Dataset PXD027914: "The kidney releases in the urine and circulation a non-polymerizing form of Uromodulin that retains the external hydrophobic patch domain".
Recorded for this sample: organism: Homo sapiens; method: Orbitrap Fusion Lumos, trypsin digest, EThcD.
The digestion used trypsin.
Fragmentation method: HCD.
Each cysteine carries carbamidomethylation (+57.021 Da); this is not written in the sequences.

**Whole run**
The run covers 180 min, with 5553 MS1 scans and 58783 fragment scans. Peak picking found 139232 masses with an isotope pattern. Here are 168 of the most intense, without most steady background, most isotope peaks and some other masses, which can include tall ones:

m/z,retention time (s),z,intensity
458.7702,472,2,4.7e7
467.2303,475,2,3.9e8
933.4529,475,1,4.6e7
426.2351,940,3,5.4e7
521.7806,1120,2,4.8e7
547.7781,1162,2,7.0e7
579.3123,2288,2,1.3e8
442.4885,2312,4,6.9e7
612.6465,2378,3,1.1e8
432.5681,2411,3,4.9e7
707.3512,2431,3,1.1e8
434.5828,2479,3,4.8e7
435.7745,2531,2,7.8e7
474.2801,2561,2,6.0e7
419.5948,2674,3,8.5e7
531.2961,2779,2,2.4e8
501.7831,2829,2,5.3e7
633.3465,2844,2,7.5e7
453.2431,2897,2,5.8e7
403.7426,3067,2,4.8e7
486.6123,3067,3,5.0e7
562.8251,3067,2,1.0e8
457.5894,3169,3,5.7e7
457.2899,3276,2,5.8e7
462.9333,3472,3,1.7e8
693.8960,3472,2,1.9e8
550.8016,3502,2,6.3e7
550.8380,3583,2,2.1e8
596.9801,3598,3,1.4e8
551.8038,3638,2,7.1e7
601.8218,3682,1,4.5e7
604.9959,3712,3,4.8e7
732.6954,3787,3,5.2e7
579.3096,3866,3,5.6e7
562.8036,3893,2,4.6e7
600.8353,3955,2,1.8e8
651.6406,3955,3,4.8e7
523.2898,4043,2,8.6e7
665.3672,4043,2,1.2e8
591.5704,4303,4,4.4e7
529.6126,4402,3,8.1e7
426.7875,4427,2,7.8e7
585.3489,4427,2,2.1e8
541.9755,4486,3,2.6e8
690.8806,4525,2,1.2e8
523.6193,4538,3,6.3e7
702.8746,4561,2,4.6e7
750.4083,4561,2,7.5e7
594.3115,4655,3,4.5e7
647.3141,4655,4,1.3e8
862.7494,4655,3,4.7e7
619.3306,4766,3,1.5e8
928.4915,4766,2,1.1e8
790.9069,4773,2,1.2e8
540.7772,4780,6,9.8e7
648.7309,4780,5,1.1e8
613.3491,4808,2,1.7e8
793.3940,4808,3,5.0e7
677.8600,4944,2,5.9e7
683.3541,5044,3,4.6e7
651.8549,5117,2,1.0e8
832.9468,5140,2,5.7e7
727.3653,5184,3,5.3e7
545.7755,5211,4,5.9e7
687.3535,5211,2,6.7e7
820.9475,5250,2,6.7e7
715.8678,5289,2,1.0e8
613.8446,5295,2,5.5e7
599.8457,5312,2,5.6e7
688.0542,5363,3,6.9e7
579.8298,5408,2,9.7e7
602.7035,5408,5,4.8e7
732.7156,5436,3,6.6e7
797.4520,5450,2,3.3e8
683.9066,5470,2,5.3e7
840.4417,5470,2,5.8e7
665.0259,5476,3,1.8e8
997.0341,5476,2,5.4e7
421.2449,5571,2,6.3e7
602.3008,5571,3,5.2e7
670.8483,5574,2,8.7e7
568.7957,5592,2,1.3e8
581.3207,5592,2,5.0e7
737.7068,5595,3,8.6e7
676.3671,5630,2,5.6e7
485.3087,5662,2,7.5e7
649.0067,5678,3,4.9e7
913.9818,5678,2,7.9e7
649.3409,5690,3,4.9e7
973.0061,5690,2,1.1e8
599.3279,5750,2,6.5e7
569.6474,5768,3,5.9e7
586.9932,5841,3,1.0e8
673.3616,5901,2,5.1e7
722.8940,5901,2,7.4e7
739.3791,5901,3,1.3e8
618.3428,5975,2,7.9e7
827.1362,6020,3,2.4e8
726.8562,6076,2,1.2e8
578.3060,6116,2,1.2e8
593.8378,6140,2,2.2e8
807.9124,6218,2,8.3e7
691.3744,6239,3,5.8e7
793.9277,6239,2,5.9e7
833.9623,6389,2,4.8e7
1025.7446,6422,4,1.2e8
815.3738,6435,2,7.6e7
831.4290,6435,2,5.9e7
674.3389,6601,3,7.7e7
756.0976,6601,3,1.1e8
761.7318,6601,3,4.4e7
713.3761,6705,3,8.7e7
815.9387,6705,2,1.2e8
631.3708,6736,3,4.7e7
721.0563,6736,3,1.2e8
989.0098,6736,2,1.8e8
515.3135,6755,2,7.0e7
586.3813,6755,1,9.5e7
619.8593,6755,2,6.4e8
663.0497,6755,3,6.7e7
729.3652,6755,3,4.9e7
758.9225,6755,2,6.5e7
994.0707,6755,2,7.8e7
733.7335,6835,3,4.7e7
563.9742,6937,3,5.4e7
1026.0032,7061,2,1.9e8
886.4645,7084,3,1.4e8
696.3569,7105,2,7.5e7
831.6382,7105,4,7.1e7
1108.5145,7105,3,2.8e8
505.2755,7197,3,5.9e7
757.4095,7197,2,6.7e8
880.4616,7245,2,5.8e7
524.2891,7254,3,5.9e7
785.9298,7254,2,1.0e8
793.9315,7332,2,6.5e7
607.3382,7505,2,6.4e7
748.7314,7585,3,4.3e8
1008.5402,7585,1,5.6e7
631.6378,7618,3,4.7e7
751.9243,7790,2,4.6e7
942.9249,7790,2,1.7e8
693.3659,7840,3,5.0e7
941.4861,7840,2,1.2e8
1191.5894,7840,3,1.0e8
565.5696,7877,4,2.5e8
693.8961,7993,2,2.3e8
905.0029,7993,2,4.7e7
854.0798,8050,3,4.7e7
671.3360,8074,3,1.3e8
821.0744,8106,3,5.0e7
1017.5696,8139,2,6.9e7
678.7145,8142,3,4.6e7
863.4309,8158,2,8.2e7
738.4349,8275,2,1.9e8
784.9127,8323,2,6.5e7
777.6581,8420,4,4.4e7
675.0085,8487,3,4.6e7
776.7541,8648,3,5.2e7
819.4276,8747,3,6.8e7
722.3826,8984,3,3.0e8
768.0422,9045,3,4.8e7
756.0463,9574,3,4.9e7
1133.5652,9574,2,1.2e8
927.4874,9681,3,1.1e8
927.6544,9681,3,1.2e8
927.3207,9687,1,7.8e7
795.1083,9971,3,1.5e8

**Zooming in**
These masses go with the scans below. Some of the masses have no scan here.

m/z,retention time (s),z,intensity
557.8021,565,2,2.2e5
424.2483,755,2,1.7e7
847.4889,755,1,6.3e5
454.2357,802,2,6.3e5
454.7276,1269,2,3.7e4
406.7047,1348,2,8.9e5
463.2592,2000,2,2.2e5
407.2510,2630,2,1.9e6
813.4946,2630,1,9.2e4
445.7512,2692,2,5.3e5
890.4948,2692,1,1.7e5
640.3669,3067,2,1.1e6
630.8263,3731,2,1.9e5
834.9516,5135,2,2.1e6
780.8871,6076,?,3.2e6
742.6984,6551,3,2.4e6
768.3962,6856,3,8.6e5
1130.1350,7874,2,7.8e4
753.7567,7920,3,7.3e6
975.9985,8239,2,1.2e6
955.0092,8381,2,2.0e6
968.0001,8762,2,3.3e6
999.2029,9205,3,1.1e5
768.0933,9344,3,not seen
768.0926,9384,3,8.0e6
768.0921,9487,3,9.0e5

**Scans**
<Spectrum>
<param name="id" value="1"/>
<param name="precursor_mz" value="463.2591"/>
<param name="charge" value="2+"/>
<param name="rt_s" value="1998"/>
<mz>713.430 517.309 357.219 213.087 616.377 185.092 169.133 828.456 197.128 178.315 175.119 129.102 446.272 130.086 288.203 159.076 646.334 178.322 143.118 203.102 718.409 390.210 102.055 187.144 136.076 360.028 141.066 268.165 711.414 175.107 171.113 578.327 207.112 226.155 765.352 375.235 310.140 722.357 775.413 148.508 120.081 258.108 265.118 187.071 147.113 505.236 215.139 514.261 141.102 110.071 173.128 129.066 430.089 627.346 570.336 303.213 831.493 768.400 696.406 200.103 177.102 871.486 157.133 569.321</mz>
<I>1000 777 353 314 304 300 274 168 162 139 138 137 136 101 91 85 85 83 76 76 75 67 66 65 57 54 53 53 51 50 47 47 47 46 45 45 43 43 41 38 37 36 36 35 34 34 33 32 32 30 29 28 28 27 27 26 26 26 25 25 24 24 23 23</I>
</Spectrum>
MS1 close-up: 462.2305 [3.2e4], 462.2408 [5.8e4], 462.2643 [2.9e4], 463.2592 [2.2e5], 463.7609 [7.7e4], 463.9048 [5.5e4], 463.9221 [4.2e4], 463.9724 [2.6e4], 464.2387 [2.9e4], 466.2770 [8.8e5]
Plausible peptides:
- PDPVAASLR | 0.99
Interpreted peaks: 141.066 = internal-AS-H2O, 143.118 = internal-VA-CO, 159.076 = internal-AS, 169.133 = internal-PV-CO, 171.113 = internal-VA, 175.119 = y1, 185.092 = a2, 197.128 = internal-PV, 213.087 = b2, 268.165 = internal-PVA, 288.203 = y2, 310.140 = b3, 357.219 = y7^2, 375.235 = y3, 446.272 = y4, 517.309 = y5, 616.377 = y6, 696.406 = y7-NH3, 713.430 = y7, 828.456 = y8

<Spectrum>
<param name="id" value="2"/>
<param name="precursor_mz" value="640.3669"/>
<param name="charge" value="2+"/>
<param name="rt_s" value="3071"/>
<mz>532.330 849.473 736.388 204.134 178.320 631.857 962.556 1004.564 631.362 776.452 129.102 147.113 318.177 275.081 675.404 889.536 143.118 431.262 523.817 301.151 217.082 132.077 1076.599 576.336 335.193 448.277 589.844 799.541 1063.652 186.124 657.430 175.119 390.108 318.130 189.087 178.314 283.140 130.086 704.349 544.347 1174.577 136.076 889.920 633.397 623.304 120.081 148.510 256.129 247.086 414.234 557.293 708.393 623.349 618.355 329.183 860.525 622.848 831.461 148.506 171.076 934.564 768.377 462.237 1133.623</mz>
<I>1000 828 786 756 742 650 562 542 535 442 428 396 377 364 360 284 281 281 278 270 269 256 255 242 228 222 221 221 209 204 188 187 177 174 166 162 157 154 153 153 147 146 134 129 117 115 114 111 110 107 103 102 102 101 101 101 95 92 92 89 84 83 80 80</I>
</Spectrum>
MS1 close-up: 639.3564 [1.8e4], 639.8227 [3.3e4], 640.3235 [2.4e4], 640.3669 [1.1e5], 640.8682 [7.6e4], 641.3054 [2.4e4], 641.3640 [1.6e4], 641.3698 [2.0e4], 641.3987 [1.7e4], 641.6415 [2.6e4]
Plausible peptides:
- TDTYK[Methyl]LILNGK | 0.90
Interpreted peaks: 129.102 = y1-H2O, 130.086 = y1-NH3, 136.076 = immonium Y, 147.113 = y1, 186.124 = y2-H2O, 189.087 = a2, 204.134 = y2, 217.082 = b2, 301.151 = y3-NH3, 318.130 = b3, 318.177 = y3, 414.234 = y4-NH3, 431.262 = y4, 523.817 = y9-NH3^2, 532.330 = y9^2, 544.347 = y5, 589.844 = y10^2, 623.304 = b5, 631.362 = parent-H2O^2, 631.857 = parent-NH3^2, 657.430 = y6, 708.393 = a6, 736.388 = b6, 799.541 = y7, 831.461 = b7-H2O, 849.473 = b7, 934.564 = a8, 962.556 = b8, 1063.652 = y9, 1076.599 = b9, 1133.623 = b10

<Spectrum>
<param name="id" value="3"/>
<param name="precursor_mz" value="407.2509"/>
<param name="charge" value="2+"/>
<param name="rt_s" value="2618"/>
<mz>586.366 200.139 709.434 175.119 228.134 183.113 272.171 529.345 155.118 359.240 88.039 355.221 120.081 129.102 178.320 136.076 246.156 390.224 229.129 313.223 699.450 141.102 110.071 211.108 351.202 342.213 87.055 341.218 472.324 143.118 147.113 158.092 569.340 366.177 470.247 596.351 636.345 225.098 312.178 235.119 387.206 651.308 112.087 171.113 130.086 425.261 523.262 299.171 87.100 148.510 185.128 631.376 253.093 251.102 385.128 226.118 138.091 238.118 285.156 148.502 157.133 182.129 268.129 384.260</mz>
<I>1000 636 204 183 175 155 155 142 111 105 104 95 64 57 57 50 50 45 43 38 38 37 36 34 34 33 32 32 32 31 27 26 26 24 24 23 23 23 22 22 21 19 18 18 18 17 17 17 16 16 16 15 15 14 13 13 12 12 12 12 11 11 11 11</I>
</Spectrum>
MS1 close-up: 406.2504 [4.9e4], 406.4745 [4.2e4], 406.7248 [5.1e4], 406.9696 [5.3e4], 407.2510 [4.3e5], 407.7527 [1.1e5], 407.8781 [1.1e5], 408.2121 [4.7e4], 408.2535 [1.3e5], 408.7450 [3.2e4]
Plausible peptides:
- NLGGLIAR | 0.99
Interpreted peaks: 87.055 = a1, 112.087 = immonium R-NH3, 143.118 = internal-LG-CO, 157.133 = internal-IA-CO, 158.092 = y1-NH3, 171.113 = internal-LG, 175.119 = y1, 185.128 = internal-IA, 200.139 = a2, 211.108 = b2-NH3, 228.134 = b2, 229.129 = y2-NH3, 246.156 = y2, 268.129 = b3-NH3, 285.156 = b3, 341.218 = internal-LGGL, 342.213 = y3-NH3, 359.240 = y3, 472.324 = y4, 529.345 = y5, 569.340 = y6-NH3, 586.366 = y6, 699.450 = y7

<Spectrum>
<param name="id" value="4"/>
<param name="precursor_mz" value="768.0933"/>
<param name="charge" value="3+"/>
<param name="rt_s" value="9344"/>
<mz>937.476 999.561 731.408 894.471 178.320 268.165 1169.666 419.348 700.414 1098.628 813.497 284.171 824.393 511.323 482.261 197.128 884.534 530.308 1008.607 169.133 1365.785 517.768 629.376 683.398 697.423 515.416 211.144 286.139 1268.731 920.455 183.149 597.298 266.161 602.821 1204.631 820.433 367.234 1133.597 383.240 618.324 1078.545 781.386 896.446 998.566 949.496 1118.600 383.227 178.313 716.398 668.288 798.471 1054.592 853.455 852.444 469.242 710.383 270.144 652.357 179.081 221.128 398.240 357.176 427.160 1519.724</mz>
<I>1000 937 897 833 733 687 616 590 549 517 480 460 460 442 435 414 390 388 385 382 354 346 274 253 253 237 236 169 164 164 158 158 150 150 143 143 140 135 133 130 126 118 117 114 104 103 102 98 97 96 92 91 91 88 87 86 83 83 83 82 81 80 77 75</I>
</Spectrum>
Plausible peptides:
- [Carbamyl]-YGYKPTAIPVAVDALAVFVHK | 0.65
Interpreted peaks: 169.133 = internal-PV-CO, 179.081 = a1, 183.149 = internal-IP-CO, 197.128 = internal-PV, 211.144 = internal-IP, 266.161 = y2-H2O, 268.165 = internal-PVA, 270.144 = internal-PTA, 284.171 = y2, 286.139 = internal-AVD, 357.176 = internal-AVDA, 367.234 = internal-PVAV, 383.227 = internal-PTAI, 383.240 = y3, 398.240 = internal-KPTA, 427.160 = b3, 469.242 = b8^2, 482.261 = internal-PVAVD, 517.768 = b9^2, 530.308 = y4, 602.821 = b11^2, 629.376 = y5, 652.357 = b12^2, 683.398 = y13^2, 700.414 = y6, 813.497 = y7, 824.393 = b7, 884.534 = y8, 920.455 = b8-NH3, 937.476 = b8, 999.561 = y9, 1098.628 = y10, 1133.597 = b10, 1169.666 = y11, 1204.631 = b11, 1268.731 = y12, 1365.785 = y13

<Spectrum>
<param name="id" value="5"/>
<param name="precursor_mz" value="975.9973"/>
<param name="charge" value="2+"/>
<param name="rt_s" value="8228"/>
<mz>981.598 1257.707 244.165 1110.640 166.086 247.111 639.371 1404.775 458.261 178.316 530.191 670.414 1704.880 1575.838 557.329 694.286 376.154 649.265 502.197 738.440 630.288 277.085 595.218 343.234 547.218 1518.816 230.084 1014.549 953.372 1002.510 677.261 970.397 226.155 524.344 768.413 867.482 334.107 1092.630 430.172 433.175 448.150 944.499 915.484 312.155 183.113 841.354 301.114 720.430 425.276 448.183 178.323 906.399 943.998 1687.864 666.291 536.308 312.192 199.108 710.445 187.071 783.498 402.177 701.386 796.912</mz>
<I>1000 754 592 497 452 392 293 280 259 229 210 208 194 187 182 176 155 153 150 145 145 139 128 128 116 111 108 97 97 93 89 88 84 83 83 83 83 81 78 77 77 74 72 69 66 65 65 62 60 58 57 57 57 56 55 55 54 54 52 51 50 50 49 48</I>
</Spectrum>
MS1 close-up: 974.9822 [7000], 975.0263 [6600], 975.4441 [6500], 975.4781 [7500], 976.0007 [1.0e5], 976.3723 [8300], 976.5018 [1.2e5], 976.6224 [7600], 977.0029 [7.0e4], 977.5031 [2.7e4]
Plausible peptides:
- VM[Oxidation]EGNFFEPTILVDVPK | 0.99
Interpreted peaks: 183.113 = b2-CH4SO, 187.071 = internal-EG, 199.108 = internal-PT, 226.155 = y2-H2O, 244.165 = y2, 247.111 = b2, 277.085 = internal-M[Oxidation]E, 301.114 = internal-EGN, 312.155 = b3-CH4SO, 312.192 = internal-PTI, 334.107 = internal-M[Oxidation]EG, 343.234 = y3, 376.154 = b3, 425.276 = internal-PTIL, 433.175 = b4, 448.150 = internal-M[Oxidation]EGN, 448.183 = internal-EGNF, 458.261 = y4, 524.344 = internal-PTILV, 530.191 = b5-NH3, 547.218 = b5, 557.329 = y5, 630.288 = b6-CH4SO, 639.371 = internal-PTILVD, 666.291 = a6, 670.414 = y6, 677.261 = b6-NH3, 694.286 = b6, 783.498 = y7, 841.354 = b7, 906.399 = b8-CH4SO, 943.998 = parent-CH4SO^2, 944.499 = parent-CH4SO^2+i, 953.372 = b8-NH3, 970.397 = b8, 981.598 = y9, 1092.630 = y10-H2O, 1110.640 = y10, 1257.707 = y11, 1404.775 = y12, 1518.816 = y13, 1575.838 = y14, 1687.864 = y15-NH3, 1704.880 = y15

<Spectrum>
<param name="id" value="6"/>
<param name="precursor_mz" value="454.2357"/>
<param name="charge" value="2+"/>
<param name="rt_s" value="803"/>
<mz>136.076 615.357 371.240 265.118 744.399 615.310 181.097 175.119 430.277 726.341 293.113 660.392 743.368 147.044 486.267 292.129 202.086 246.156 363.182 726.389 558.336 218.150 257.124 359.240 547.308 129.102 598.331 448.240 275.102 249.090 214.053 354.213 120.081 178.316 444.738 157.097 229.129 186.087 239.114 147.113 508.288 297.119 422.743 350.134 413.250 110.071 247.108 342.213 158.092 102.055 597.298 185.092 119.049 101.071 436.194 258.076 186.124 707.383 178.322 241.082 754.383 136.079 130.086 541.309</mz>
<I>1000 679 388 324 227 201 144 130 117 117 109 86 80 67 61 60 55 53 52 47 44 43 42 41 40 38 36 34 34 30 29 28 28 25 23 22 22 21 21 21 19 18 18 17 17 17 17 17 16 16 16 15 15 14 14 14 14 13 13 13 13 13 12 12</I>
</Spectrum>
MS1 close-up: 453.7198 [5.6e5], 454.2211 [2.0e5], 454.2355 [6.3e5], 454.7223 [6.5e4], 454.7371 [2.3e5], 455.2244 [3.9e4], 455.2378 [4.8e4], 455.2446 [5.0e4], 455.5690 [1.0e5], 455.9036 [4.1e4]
Plausible peptides:
- YEGQAIAR | 0.99
Interpreted peaks: 101.071 = immonium Q, 102.055 = immonium E, 136.076 = immonium Y, 158.092 = y1-NH3, 175.119 = y1, 186.087 = internal-GQ, 229.129 = y2-NH3, 246.156 = y2, 257.124 = internal-GQA, 265.118 = a2, 275.102 = b2-H2O, 293.113 = b2, 342.213 = y3-NH3, 350.134 = b3, 359.240 = y3, 413.250 = y4-NH3, 430.277 = y4, 541.309 = y5-NH3, 558.336 = y5, 598.331 = y6-NH3, 615.357 = y6, 726.389 = y7-H2O, 744.399 = y7
Probable second peptide in the scan: YQEDPVR, 2+, precursor 453.72. Ions: 292.129 = b2, 371.240 = y3, 486.267 = y4, 615.310 = y5, 743.368 = y6

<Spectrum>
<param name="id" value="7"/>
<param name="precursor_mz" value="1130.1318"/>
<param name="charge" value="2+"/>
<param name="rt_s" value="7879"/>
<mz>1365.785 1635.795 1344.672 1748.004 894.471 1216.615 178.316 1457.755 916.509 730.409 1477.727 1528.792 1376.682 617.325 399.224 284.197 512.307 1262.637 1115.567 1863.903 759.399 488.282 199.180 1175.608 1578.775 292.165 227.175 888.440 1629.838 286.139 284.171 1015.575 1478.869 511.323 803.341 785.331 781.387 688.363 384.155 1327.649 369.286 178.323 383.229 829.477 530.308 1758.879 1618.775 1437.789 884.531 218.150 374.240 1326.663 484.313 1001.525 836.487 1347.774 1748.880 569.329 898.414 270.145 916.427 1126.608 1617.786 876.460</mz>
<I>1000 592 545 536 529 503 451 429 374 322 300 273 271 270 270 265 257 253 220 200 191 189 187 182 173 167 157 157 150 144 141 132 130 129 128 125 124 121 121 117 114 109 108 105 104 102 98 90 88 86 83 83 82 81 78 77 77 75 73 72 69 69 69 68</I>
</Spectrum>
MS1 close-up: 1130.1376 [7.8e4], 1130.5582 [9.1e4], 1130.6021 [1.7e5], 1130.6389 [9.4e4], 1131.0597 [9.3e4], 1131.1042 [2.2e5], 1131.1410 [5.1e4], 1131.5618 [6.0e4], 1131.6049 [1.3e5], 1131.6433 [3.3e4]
Plausible peptides:
- YGYKPTAIPVAVDALAVFVHK | 0.90
Interpreted peaks: 270.145 = internal-PTA, 284.171 = y2, 286.139 = internal-AVD, 383.229 = internal-PTAI, 384.155 = b3, 399.224 = internal-VDAL, 530.308 = y4, 688.363 = b13^2, 781.387 = b7, 876.460 = b8-H2O, 884.531 = y8, 894.471 = b8, 1347.774 = y13-H2O, 1365.785 = y13, 1478.869 = y14, 1748.004 = y17
Probable second peptide in the scan: IIGIDLGTTNSCVSVLENGVAK, 2+, precursor 1130.60. Ions: 218.150 = y2, 227.175 = b2, 284.197 = b3, 374.240 = y4, 488.282 = y5, 512.307 = b5, 617.325 = y6, 730.409 = y7, 829.477 = y8, 916.509 = y9, 1015.575 = y10, 1175.608 = y11, 1262.637 = y12, 1344.672 = b13, 1376.682 = y13, 1477.727 = y14, 1578.775 = y15, 1635.795 = y16, 1748.880 = y17, 1863.903 = y18

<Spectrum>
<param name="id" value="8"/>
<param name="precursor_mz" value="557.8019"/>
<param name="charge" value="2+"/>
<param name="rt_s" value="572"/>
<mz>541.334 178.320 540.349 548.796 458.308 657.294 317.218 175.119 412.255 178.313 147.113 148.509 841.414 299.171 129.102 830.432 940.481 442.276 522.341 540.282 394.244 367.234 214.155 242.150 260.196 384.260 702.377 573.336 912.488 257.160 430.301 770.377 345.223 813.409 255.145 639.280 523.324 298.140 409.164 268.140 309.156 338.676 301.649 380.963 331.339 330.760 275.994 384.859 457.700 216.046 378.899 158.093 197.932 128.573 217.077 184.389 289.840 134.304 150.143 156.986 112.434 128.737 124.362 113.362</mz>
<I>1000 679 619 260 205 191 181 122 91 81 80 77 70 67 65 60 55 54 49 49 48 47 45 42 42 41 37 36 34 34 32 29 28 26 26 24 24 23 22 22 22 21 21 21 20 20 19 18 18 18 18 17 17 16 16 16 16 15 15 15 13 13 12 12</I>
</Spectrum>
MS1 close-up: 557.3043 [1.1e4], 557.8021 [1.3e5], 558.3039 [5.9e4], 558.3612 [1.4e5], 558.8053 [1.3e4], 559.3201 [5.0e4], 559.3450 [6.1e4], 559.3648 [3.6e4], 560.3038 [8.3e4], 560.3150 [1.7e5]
Plausible peptides:
- QRQEDLAVR | 0.99
Interpreted peaks: 158.093 = y1-NH3, 175.119 = y1, 257.160 = y2-NH3, 268.140 = b2-NH3, 345.223 = y3, 458.308 = y4, 548.796 = parent-H2O^2, 573.336 = y5, 639.280 = b5-H2O, 657.294 = b5, 702.377 = y6, 770.377 = b6, 813.409 = y7-NH3, 830.432 = y7, 841.414 = b7, 912.488 = a8, 940.481 = b8

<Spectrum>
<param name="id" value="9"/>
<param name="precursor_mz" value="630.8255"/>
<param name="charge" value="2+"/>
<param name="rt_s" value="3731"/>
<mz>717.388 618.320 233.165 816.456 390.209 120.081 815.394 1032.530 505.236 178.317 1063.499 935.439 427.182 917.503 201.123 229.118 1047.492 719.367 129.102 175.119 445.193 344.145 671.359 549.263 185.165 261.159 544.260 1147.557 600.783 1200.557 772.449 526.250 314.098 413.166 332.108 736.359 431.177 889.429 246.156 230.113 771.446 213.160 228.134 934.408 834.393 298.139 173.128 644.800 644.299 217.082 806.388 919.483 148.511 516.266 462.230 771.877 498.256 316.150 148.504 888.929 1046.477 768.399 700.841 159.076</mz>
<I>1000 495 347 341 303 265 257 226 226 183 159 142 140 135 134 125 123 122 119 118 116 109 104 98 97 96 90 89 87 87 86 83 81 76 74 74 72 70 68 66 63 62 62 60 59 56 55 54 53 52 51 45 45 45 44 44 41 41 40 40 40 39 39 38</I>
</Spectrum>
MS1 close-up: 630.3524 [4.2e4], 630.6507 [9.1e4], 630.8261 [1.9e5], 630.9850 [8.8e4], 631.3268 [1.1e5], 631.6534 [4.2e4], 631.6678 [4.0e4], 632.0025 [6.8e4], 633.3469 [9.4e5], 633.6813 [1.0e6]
Plausible peptides:
- LDDTVVLDGASR | 0.99
Interpreted peaks: 159.076 = internal-AS, 175.119 = y1, 185.165 = internal-VL-CO, 201.123 = a2, 213.160 = internal-VL, 217.082 = internal-DT, 229.118 = b2, 314.098 = internal-DDT-H2O, 316.150 = a3, 332.108 = internal-DDT, 344.145 = b3, 390.209 = y4, 427.182 = b4-H2O, 431.177 = internal-DDTV, 445.193 = b4, 505.236 = y5, 516.266 = a5, 526.250 = b5-H2O, 544.260 = b5, 618.320 = y6, 717.388 = y7, 816.456 = y8, 917.503 = y9, 1032.530 = y10, 1147.557 = y11

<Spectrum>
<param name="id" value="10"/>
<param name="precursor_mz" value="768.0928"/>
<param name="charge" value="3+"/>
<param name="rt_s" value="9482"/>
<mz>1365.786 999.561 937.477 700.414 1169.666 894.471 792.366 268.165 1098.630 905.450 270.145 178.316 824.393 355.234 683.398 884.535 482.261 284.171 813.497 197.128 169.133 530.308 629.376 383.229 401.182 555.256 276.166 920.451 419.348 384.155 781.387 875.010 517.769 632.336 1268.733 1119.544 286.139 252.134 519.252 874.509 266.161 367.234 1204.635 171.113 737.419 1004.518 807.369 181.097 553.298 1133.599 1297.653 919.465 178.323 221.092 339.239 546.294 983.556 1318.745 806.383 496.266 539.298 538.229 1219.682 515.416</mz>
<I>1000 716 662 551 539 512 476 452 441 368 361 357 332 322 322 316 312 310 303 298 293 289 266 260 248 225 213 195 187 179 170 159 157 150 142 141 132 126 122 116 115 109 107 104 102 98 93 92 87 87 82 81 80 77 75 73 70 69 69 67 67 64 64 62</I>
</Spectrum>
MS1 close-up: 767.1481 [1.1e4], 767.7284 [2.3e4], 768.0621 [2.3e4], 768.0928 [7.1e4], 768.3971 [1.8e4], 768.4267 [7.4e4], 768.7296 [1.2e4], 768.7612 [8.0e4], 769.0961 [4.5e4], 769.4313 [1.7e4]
Compared with scan 7, this peptide measures about 43.01 Da heavier. The peaks in common include scan 7's y2, y4, y8 and y13. Moved by the same mass: scan 7's b7 to 824.393, b8 to 937.477.
Plausible peptides:
- [Carbamyl]-YGYKPTAIPVAVDALAVFVHK | 0.85
Interpreted peaks: 169.133 = internal-PV-CO, 171.113 = internal-VA, 197.128 = internal-PV, 221.092 = internal-GY, 252.134 = internal-PTA-H2O, 266.161 = y2-H2O, 268.165 = internal-PVA, 270.145 = internal-PTA, 284.171 = y2, 286.139 = internal-AVD, 355.234 = internal-ALAV, 367.234 = internal-PVAV, 383.229 = internal-PTAI, 482.261 = internal-PVAVD, 517.769 = b9^2, 530.308 = y4, 538.229 = b4-NH3, 553.298 = internal-PVAVDA, 555.256 = b4, 629.376 = y5, 683.398 = y13^2, 700.414 = y6, 806.383 = b7-H2O, 807.369 = b7-NH3, 813.497 = y7, 824.393 = b7, 874.509 = y17^2, 875.010 = y17^2+i, 884.535 = y8, 919.465 = b8-H2O, 920.451 = b8-NH3, 937.477 = b8, 999.561 = y9, 1098.630 = y10, 1133.599 = b10, 1169.666 = y11, 1204.635 = b11, 1268.733 = y12, 1365.786 = y13

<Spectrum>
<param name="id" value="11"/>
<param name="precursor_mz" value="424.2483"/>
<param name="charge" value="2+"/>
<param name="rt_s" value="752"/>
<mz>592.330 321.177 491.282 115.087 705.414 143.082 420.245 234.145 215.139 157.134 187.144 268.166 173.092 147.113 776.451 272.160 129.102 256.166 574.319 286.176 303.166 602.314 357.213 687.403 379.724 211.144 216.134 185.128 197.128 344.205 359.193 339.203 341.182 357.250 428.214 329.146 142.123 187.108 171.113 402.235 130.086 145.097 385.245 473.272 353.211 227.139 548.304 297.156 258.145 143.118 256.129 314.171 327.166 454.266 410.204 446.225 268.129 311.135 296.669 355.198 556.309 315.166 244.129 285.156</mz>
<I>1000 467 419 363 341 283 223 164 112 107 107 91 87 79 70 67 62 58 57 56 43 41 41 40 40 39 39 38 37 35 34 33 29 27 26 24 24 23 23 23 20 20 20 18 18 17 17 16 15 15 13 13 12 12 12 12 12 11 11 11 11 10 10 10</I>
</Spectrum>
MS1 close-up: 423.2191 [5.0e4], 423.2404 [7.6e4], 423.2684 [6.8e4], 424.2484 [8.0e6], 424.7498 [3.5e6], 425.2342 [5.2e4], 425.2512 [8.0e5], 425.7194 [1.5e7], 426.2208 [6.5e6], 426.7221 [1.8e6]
Plausible peptides:
- AAITAVSSK | 0.99
Interpreted peaks: 115.087 = a2, 129.102 = y1-H2O, 130.086 = y1-NH3, 143.082 = b2, 143.118 = internal-AV-CO, 145.097 = internal-TA-CO, 147.113 = y1, 157.134 = internal-AI-CO, 171.113 = internal-AV, 173.092 = internal-TA, 185.128 = internal-AI, 187.108 = internal-VS, 187.144 = internal-IT-CO, 197.128 = internal-IT-H2O, 215.139 = internal-IT, 216.134 = y2-H2O, 234.145 = y2, 256.166 = b3, 258.145 = internal-AVS, 268.166 = internal-AIT-H2O, 272.160 = internal-TAV, 286.176 = internal-AIT, 296.669 = y6^2, 303.166 = y3-H2O, 321.177 = y3, 339.203 = b4-H2O, 344.205 = y7-H2O^2, 353.211 = y7^2, 357.213 = b4, 359.193 = internal-TAVS, 379.724 = y8-H2O^2, 385.245 = internal-ITAV, 402.235 = y4-H2O, 420.245 = y4, 473.272 = y5-H2O, 491.282 = y5, 574.319 = y6-H2O, 592.330 = y6, 687.403 = y7-H2O, 705.414 = y7, 776.451 = y8

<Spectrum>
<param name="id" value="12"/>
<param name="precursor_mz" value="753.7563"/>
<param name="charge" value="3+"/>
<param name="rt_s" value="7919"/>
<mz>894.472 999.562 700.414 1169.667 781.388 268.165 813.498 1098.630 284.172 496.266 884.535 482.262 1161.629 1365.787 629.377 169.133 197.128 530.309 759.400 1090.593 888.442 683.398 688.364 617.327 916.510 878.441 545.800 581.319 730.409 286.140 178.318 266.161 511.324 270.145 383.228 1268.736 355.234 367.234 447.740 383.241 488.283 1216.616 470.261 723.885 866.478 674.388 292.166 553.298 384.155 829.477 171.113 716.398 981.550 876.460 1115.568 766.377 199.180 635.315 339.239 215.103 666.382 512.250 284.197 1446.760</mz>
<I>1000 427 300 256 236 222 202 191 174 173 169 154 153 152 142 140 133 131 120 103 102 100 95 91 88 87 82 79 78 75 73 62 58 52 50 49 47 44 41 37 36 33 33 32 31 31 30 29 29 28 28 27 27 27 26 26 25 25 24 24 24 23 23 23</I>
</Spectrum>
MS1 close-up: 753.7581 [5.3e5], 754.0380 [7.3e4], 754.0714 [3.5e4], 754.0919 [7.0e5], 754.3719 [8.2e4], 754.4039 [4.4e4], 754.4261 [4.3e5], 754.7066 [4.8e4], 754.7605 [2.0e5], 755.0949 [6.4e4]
The same neutral mass as scan 7, at another charge. Recurring here: scan 7's b3, b7, b8, b13^2, y2, y4, y8 and y13.
Plausible peptides:
- YGYKPTAIPVAVDALAVFVHK | 0.99
Interpreted peaks: 169.133 = internal-PV-CO, 171.113 = internal-VA, 197.128 = internal-PV, 215.103 = internal-VD, 266.161 = y2-H2O, 268.165 = internal-PVA, 270.145 = internal-PTA, 284.172 = y2, 284.197 = internal-LAV, 286.140 = internal-AVD, 292.166 = internal-YK, 355.234 = internal-ALAV, 367.234 = internal-PVAV, 383.228 = internal-PTAI, 383.241 = y3, 384.155 = b3, 447.740 = b8^2, 482.262 = internal-PVAVD, 496.266 = b9^2, 512.250 = b4, 530.309 = y4, 545.800 = b10^2, 553.298 = internal-PVAVDA, 581.319 = b11^2, 629.377 = y5, 674.388 = y13-H2O^2, 683.398 = y13^2, 688.364 = b13^2, 700.414 = y6, 723.885 = b14^2, 781.388 = b7, 813.498 = y7, 866.478 = a8, 876.460 = b8-H2O, 884.535 = y8, 894.472 = b8, 981.550 = y9-H2O, 999.562 = y9, 1090.593 = b10, 1098.630 = y10, 1161.629 = b11, 1169.667 = y11, 1268.736 = y12, 1365.787 = y13, 1446.760 = b14

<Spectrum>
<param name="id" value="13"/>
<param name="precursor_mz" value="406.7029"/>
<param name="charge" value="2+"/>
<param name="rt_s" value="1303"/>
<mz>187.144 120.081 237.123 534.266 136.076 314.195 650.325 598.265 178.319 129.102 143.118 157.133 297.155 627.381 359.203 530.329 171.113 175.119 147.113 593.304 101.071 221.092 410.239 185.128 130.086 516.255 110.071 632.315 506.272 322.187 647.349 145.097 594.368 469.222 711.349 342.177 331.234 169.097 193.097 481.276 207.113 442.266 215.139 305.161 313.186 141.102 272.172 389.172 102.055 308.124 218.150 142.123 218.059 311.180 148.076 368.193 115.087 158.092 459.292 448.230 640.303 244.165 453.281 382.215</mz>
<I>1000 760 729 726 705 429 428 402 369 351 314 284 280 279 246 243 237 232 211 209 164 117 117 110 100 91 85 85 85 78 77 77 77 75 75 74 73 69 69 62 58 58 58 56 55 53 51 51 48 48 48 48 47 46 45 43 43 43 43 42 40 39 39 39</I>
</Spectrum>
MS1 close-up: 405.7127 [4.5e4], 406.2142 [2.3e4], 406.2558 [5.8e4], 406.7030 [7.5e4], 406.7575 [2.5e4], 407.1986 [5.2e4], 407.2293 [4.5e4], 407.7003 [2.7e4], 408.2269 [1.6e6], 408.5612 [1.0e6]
Plausible peptides:
- TAMQAYK | 0.70
Interpreted peaks: 101.071 = immonium Q, 129.102 = y1-H2O, 130.086 = y1-NH3, 136.076 = immonium Y, 145.097 = a2, 147.113 = y1, 640.303 = y5, 711.349 = y6

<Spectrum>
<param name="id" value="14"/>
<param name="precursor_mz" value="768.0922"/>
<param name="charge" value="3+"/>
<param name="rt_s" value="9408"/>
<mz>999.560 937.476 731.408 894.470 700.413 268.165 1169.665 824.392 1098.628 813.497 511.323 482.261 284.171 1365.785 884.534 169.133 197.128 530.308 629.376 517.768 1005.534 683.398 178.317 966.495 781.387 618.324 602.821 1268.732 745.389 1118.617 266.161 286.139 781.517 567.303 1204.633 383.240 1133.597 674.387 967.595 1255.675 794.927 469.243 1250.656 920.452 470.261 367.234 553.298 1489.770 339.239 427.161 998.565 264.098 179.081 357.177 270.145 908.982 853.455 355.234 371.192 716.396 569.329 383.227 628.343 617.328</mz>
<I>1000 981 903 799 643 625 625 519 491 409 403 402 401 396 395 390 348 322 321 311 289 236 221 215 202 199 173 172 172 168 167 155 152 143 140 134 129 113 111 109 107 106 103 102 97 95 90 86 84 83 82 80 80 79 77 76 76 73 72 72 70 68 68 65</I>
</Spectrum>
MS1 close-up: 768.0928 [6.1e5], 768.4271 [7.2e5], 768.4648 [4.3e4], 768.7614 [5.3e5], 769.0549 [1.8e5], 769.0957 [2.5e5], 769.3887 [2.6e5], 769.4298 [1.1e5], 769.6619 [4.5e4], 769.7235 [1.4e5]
The same precursor as scan 10. The peaks in common include that scan's y7, y8, y9, y10, y11, y12, y13 and y13^2.
Plausible peptides:
- [Carbamyl]-YGYKPTAIPVAVDALAVFVHK | 0.70
Interpreted peaks: 169.133 = internal-PV-CO, 179.081 = a1, 197.128 = internal-PV, 264.098 = b2, 266.161 = y2-H2O, 268.165 = internal-PVA, 270.145 = internal-PTA, 284.171 = y2, 286.139 = internal-AVD, 355.234 = internal-ALAV, 357.177 = internal-AVDA, 367.234 = internal-PVAV, 371.192 = internal-DALA, 383.227 = internal-PTAI, 383.240 = y3, 427.161 = b3, 469.243 = b8^2, 482.261 = internal-PVAVD, 517.768 = b9^2, 530.308 = y4, 553.298 = internal-PVAVDA, 567.303 = b10^2, 602.821 = b11^2, 629.376 = y5, 674.387 = y13-H2O^2, 683.398 = y13^2, 700.413 = y6, 745.389 = b14^2, 813.497 = y7, 824.392 = b7, 884.534 = y8, 920.452 = b8-NH3, 937.476 = b8, 999.560 = y9, 1098.628 = y10, 1133.597 = b10, 1169.665 = y11, 1204.633 = b11, 1268.732 = y12, 1365.785 = y13, 1489.770 = b14

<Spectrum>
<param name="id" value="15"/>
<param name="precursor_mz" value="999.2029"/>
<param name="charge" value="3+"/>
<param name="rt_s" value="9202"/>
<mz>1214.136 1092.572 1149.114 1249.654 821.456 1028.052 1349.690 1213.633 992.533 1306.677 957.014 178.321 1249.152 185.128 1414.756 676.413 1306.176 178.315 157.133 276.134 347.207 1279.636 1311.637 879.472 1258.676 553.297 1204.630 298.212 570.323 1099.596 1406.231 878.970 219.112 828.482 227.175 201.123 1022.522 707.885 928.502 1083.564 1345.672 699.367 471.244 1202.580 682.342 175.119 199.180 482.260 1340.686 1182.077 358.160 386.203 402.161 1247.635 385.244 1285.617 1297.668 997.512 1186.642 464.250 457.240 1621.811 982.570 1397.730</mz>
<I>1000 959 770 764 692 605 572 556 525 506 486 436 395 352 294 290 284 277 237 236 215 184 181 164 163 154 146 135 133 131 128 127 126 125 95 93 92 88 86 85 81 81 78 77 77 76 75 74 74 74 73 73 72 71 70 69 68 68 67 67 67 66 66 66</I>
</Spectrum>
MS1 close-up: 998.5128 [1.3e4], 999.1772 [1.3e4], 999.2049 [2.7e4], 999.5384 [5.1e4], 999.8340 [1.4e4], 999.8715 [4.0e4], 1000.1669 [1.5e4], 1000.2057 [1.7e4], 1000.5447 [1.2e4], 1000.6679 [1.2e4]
Plausible peptides:
- ALLSNAEIEAAGVDGGLRPEQLDLAAFVR | 0.99
Interpreted peaks: 157.133 = a2, 175.119 = y1, 185.128 = b2, 199.180 = internal-LL-CO, 201.123 = internal-LS, 219.112 = internal-AF, 227.175 = internal-LL, 298.212 = b3, 385.244 = b4, 386.203 = internal-LSNA, 402.161 = internal-SNAE, 482.260 = b5-NH3, 553.297 = b6-NH3, 570.323 = b6, 676.413 = y6, 682.342 = b7-NH3, 699.367 = b7, 707.885 = y12^2, 821.456 = y15^2, 878.970 = y16^2, 879.472 = y16^2+i, 928.502 = y17^2, 957.014 = y18^2, 992.533 = y19^2, 1028.052 = y20^2, 1083.564 = b11, 1092.572 = y21^2, 1149.114 = y22^2, 1204.630 = y23-H2O^2, 1213.633 = y23^2, 1214.136 = y23^2+i, 1249.152 = y24^2, 1249.654 = y24^2+i, 1258.676 = y11, 1297.668 = y25-NH3^2, 1306.176 = y25^2, 1306.677 = y25^2+i, 1340.686 = y26-H2O^2, 1349.690 = y26^2, 1406.231 = y27^2

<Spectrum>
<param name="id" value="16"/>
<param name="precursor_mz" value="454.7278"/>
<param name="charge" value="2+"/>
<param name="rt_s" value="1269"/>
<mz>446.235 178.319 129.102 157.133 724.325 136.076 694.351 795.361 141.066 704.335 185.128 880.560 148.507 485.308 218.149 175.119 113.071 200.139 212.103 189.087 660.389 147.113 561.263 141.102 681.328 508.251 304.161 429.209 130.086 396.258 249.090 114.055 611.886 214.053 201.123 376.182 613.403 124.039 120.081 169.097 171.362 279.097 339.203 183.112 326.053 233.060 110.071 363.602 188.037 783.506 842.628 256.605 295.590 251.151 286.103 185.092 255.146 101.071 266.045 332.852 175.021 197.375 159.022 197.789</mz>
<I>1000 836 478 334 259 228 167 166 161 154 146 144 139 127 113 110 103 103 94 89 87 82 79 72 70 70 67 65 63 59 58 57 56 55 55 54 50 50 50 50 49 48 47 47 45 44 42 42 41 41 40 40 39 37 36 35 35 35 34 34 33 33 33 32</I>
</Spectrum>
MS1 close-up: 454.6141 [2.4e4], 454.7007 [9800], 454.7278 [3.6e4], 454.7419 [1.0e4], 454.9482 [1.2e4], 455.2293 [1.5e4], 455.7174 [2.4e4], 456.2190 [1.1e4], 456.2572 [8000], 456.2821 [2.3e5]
Plausible peptides:
- LAYDPSSR | 0.85
Interpreted peaks: 136.076 = immonium Y, 157.133 = a2, 175.119 = y1, 185.128 = b2, 429.209 = y4-NH3, 446.235 = y4, 561.263 = y5, 724.325 = y6, 795.361 = y7

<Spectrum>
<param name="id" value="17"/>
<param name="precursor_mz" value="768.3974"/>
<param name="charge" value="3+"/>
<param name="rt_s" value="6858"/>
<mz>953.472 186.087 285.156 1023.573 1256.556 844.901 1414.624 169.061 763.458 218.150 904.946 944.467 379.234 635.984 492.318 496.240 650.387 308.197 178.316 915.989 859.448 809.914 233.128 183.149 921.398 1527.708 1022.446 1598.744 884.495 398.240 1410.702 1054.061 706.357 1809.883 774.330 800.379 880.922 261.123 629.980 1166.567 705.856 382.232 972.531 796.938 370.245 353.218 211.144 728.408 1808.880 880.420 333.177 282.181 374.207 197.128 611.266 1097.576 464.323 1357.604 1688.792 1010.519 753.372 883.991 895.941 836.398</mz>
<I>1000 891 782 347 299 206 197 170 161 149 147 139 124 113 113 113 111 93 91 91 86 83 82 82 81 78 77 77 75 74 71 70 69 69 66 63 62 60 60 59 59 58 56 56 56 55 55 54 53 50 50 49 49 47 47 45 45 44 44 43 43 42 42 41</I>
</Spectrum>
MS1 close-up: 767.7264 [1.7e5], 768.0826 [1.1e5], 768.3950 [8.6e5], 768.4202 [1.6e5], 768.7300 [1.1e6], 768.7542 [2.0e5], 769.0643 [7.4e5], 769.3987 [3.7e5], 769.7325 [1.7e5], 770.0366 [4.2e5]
Plausible peptides:
- GQVLPPIALGTPHTFYDYDAK | 0.99
Interpreted peaks: 169.061 = b2-NH3, 183.149 = internal-LP-CO, 186.087 = b2, 211.144 = internal-LP, 218.150 = y2, 282.181 = internal-PIA, 285.156 = b3, 308.197 = internal-LPP, 333.177 = y3, 370.245 = a4, 379.234 = internal-PPIA, 398.240 = b4, 492.318 = internal-PPIAL, 496.240 = y4, 611.266 = y5, 774.330 = y6, 895.941 = y16-H2O^2, 904.946 = y16^2, 921.398 = y7, 944.467 = y17-H2O^2, 953.472 = y17^2, 1022.446 = y8, 1256.556 = y10, 1357.604 = y11, 1414.624 = y12, 1527.708 = y13, 1598.744 = y14, 1808.880 = y16, 1809.883 = y16+i

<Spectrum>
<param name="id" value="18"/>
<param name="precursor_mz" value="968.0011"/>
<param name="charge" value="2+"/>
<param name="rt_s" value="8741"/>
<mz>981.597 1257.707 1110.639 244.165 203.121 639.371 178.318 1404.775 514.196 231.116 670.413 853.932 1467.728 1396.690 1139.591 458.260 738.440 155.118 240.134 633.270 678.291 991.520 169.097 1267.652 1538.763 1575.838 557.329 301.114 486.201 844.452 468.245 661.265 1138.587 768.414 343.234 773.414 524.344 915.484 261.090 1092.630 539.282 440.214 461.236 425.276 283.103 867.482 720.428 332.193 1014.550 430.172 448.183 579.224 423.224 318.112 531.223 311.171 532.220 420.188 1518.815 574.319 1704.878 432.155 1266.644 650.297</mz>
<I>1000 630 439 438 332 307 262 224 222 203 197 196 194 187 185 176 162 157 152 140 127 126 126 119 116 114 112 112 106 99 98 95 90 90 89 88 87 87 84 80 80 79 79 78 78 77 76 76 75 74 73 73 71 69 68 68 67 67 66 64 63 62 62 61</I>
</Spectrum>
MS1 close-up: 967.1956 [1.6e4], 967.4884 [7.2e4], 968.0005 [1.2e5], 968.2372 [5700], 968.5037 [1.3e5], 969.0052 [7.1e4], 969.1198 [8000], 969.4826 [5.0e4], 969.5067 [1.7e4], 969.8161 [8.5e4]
Compared with scan 5, the neutral mass is about 15.99 Da lighter. Shared peaks include that scan's y6, y9, y10, y11, y12, y13, y14 and y15. Shifted by that mass: that scan's b2 to 231.116, b5 to 531.223, b6 to 678.291.
Plausible peptides:
- VMEGNFFEPTILVDVPK | 0.99
Interpreted peaks: 203.121 = a2, 231.116 = b2, 244.165 = y2, 261.090 = internal-ME, 283.103 = internal-EGN-H2O, 301.114 = internal-EGN, 318.112 = internal-MEG, 343.234 = y3, 425.276 = internal-PTIL, 432.155 = internal-MEGN, 448.183 = internal-EGNF, 458.260 = y4, 514.196 = b5-NH3, 524.344 = internal-PTILV, 531.223 = b5, 557.329 = y5, 639.371 = internal-PTILVD, 650.297 = a6, 661.265 = b6-NH3, 670.413 = y6, 678.291 = b6, 981.597 = y9, 1092.630 = y10-H2O, 1110.639 = y10, 1257.707 = y11, 1404.775 = y12, 1518.815 = y13, 1575.838 = y14, 1704.878 = y15
Probable second peptide in the scan: LDPAAAEQFFAAQIEANK, 2+, precursor 967.49. Ions: 332.193 = y3, 461.236 = y4, 468.245 = b5, 539.282 = b6, 574.319 = y5, 773.414 = y7, 844.452 = y8, 991.520 = y9, 1138.587 = y10, 1266.644 = y11

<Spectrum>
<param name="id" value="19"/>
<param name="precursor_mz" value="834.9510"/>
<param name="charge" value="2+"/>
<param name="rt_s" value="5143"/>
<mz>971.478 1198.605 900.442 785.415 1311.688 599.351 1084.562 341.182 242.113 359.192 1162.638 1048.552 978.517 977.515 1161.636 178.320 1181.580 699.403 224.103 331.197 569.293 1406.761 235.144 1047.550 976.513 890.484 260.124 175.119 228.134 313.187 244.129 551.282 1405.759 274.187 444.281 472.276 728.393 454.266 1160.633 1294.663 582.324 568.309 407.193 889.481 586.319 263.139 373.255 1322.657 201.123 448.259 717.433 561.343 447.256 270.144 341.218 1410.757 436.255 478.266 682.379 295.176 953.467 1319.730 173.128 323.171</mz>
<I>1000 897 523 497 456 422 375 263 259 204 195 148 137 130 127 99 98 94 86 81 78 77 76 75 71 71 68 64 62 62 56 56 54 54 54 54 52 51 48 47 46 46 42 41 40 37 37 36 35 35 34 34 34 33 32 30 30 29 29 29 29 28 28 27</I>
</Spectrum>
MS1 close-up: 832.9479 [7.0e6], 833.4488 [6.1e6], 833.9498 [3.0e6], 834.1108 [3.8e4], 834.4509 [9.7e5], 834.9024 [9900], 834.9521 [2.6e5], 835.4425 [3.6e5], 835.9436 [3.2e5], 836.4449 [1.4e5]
Plausible peptides:
- ASTVINLADGEPQVVR | 0.98
Interpreted peaks: 175.119 = y1, 242.113 = b3-H2O, 260.124 = b3, 274.187 = y2, 331.197 = a4, 341.182 = b4-H2O, 359.192 = b4, 373.255 = y3, 444.281 = a5, 454.266 = b5-H2O, 472.276 = b5, 568.309 = b6-H2O, 569.293 = b6-NH3, 586.319 = b6, 682.379 = b7-NH3, 699.403 = b7, 953.467 = y9-NH3

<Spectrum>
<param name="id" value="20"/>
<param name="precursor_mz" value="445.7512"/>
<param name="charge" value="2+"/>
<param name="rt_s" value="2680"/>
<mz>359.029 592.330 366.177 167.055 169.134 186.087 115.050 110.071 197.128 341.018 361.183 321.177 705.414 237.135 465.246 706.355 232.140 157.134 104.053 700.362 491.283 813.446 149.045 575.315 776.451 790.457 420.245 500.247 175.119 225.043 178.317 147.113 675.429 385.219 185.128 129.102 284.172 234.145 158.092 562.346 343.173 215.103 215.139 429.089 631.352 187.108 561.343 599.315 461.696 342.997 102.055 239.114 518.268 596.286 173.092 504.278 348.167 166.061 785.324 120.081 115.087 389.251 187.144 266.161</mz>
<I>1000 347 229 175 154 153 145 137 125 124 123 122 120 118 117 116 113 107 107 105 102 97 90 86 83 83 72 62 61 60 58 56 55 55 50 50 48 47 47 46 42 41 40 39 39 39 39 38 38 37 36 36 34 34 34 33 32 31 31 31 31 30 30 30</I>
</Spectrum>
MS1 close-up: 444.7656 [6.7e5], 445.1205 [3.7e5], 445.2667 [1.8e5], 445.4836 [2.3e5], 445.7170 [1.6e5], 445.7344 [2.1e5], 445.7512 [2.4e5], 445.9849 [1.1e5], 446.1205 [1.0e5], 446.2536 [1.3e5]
Compared with scan 11, this peptide measures about 43.01 Da heavier. Shared peaks include scan 11's y1, y2, y3, y4, y5, y6, y7 and y8. Moved by the same mass: that scan's b2 to 186.087.
Plausible peptides:
- [Carbamyl]-AAITAVSSK | 0.85
Interpreted peaks: 115.050 = b1, 129.102 = y1-H2O, 147.113 = y1, 158.092 = a2, 186.087 = b2, 234.145 = y2, 321.177 = y3, 420.245 = y4, 491.283 = y5, 592.330 = y6, 705.414 = y7, 776.451 = y8

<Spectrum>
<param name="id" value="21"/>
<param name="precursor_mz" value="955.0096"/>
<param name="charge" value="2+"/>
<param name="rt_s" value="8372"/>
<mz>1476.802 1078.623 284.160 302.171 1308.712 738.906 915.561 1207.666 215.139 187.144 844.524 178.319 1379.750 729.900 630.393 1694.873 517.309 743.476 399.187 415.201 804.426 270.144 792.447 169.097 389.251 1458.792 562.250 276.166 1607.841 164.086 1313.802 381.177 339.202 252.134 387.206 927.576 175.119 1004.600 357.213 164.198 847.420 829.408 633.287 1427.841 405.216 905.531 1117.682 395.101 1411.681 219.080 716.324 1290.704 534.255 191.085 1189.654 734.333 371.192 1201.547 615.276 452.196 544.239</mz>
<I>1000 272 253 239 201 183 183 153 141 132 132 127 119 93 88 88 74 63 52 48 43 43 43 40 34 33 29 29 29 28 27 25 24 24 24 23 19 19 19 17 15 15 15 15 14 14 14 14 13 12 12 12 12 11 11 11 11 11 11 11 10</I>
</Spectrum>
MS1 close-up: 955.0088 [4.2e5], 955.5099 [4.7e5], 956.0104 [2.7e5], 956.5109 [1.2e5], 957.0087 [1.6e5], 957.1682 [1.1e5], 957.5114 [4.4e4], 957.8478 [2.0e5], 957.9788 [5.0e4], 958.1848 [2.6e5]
Plausible peptides:
- TLSMPATEYATLLQITR | 0.99
Interpreted peaks: 169.097 = internal-PA, 175.119 = y1, 187.144 = a2, 191.085 = internal-SM-CO, 215.139 = b2, 219.080 = internal-SM, 252.134 = internal-PAT-H2O, 270.144 = internal-PAT, 276.166 = y2, 284.160 = b3-H2O, 302.171 = b3, 389.251 = y3, 399.187 = internal-PATE, 415.201 = b4-H2O, 517.309 = y4, 562.250 = internal-PATEY, 630.393 = y5, 633.287 = internal-PATEYA, 729.900 = y13-H2O^2, 738.906 = y13^2, 743.476 = y6, 804.426 = y14^2, 844.524 = y7, 915.561 = y8, 1078.623 = y9, 1189.654 = y10-H2O, 1207.666 = y10, 1290.704 = y11-H2O, 1308.712 = y11, 1379.750 = y12, 1458.792 = y13-H2O, 1476.802 = y13, 1607.841 = y14, 1694.873 = y15

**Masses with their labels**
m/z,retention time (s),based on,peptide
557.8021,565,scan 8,QRQEDLAVR
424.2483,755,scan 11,AAITAVSSK
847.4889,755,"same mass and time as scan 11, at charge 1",AAITAVSSK
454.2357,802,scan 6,YEGQAIAR
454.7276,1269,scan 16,LAYDPSSR
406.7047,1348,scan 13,TAMQAYK (uncertain)
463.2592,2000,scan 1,PDPVAASLR
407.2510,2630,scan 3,NLGGLIAR
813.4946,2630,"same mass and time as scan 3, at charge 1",NLGGLIAR
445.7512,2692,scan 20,[Carbamyl]-AAITAVSSK
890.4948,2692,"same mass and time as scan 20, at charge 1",[Carbamyl]-AAITAVSSK
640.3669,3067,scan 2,TDTYK[Methyl]LILNGK
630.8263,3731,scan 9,LDDTVVLDGASR
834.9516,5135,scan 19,ASTVINLADGEPQVVR
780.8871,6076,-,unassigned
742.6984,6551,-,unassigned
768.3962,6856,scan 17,GQVLPPIALGTPHTFYDYDAK
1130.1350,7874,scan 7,YGYKPTAIPVAVDALAVFVHK
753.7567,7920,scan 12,YGYKPTAIPVAVDALAVFVHK
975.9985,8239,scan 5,VM[Oxidation]EGNFFEPTILVDVPK
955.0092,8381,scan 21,TLSMPATEYATLLQITR
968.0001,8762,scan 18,VMEGNFFEPTILVDVPK
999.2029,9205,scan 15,ALLSNAEIEAAGVDGGLRPEQLDLAAFVR
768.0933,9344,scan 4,[Carbamyl]-YGYKPTAIPVAVDALAVFVHK (uncertain)
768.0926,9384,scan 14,[Carbamyl]-YGYKPTAIPVAVDALAVFVHK (uncertain)
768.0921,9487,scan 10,[Carbamyl]-YGYKPTAIPVAVDALAVFVHK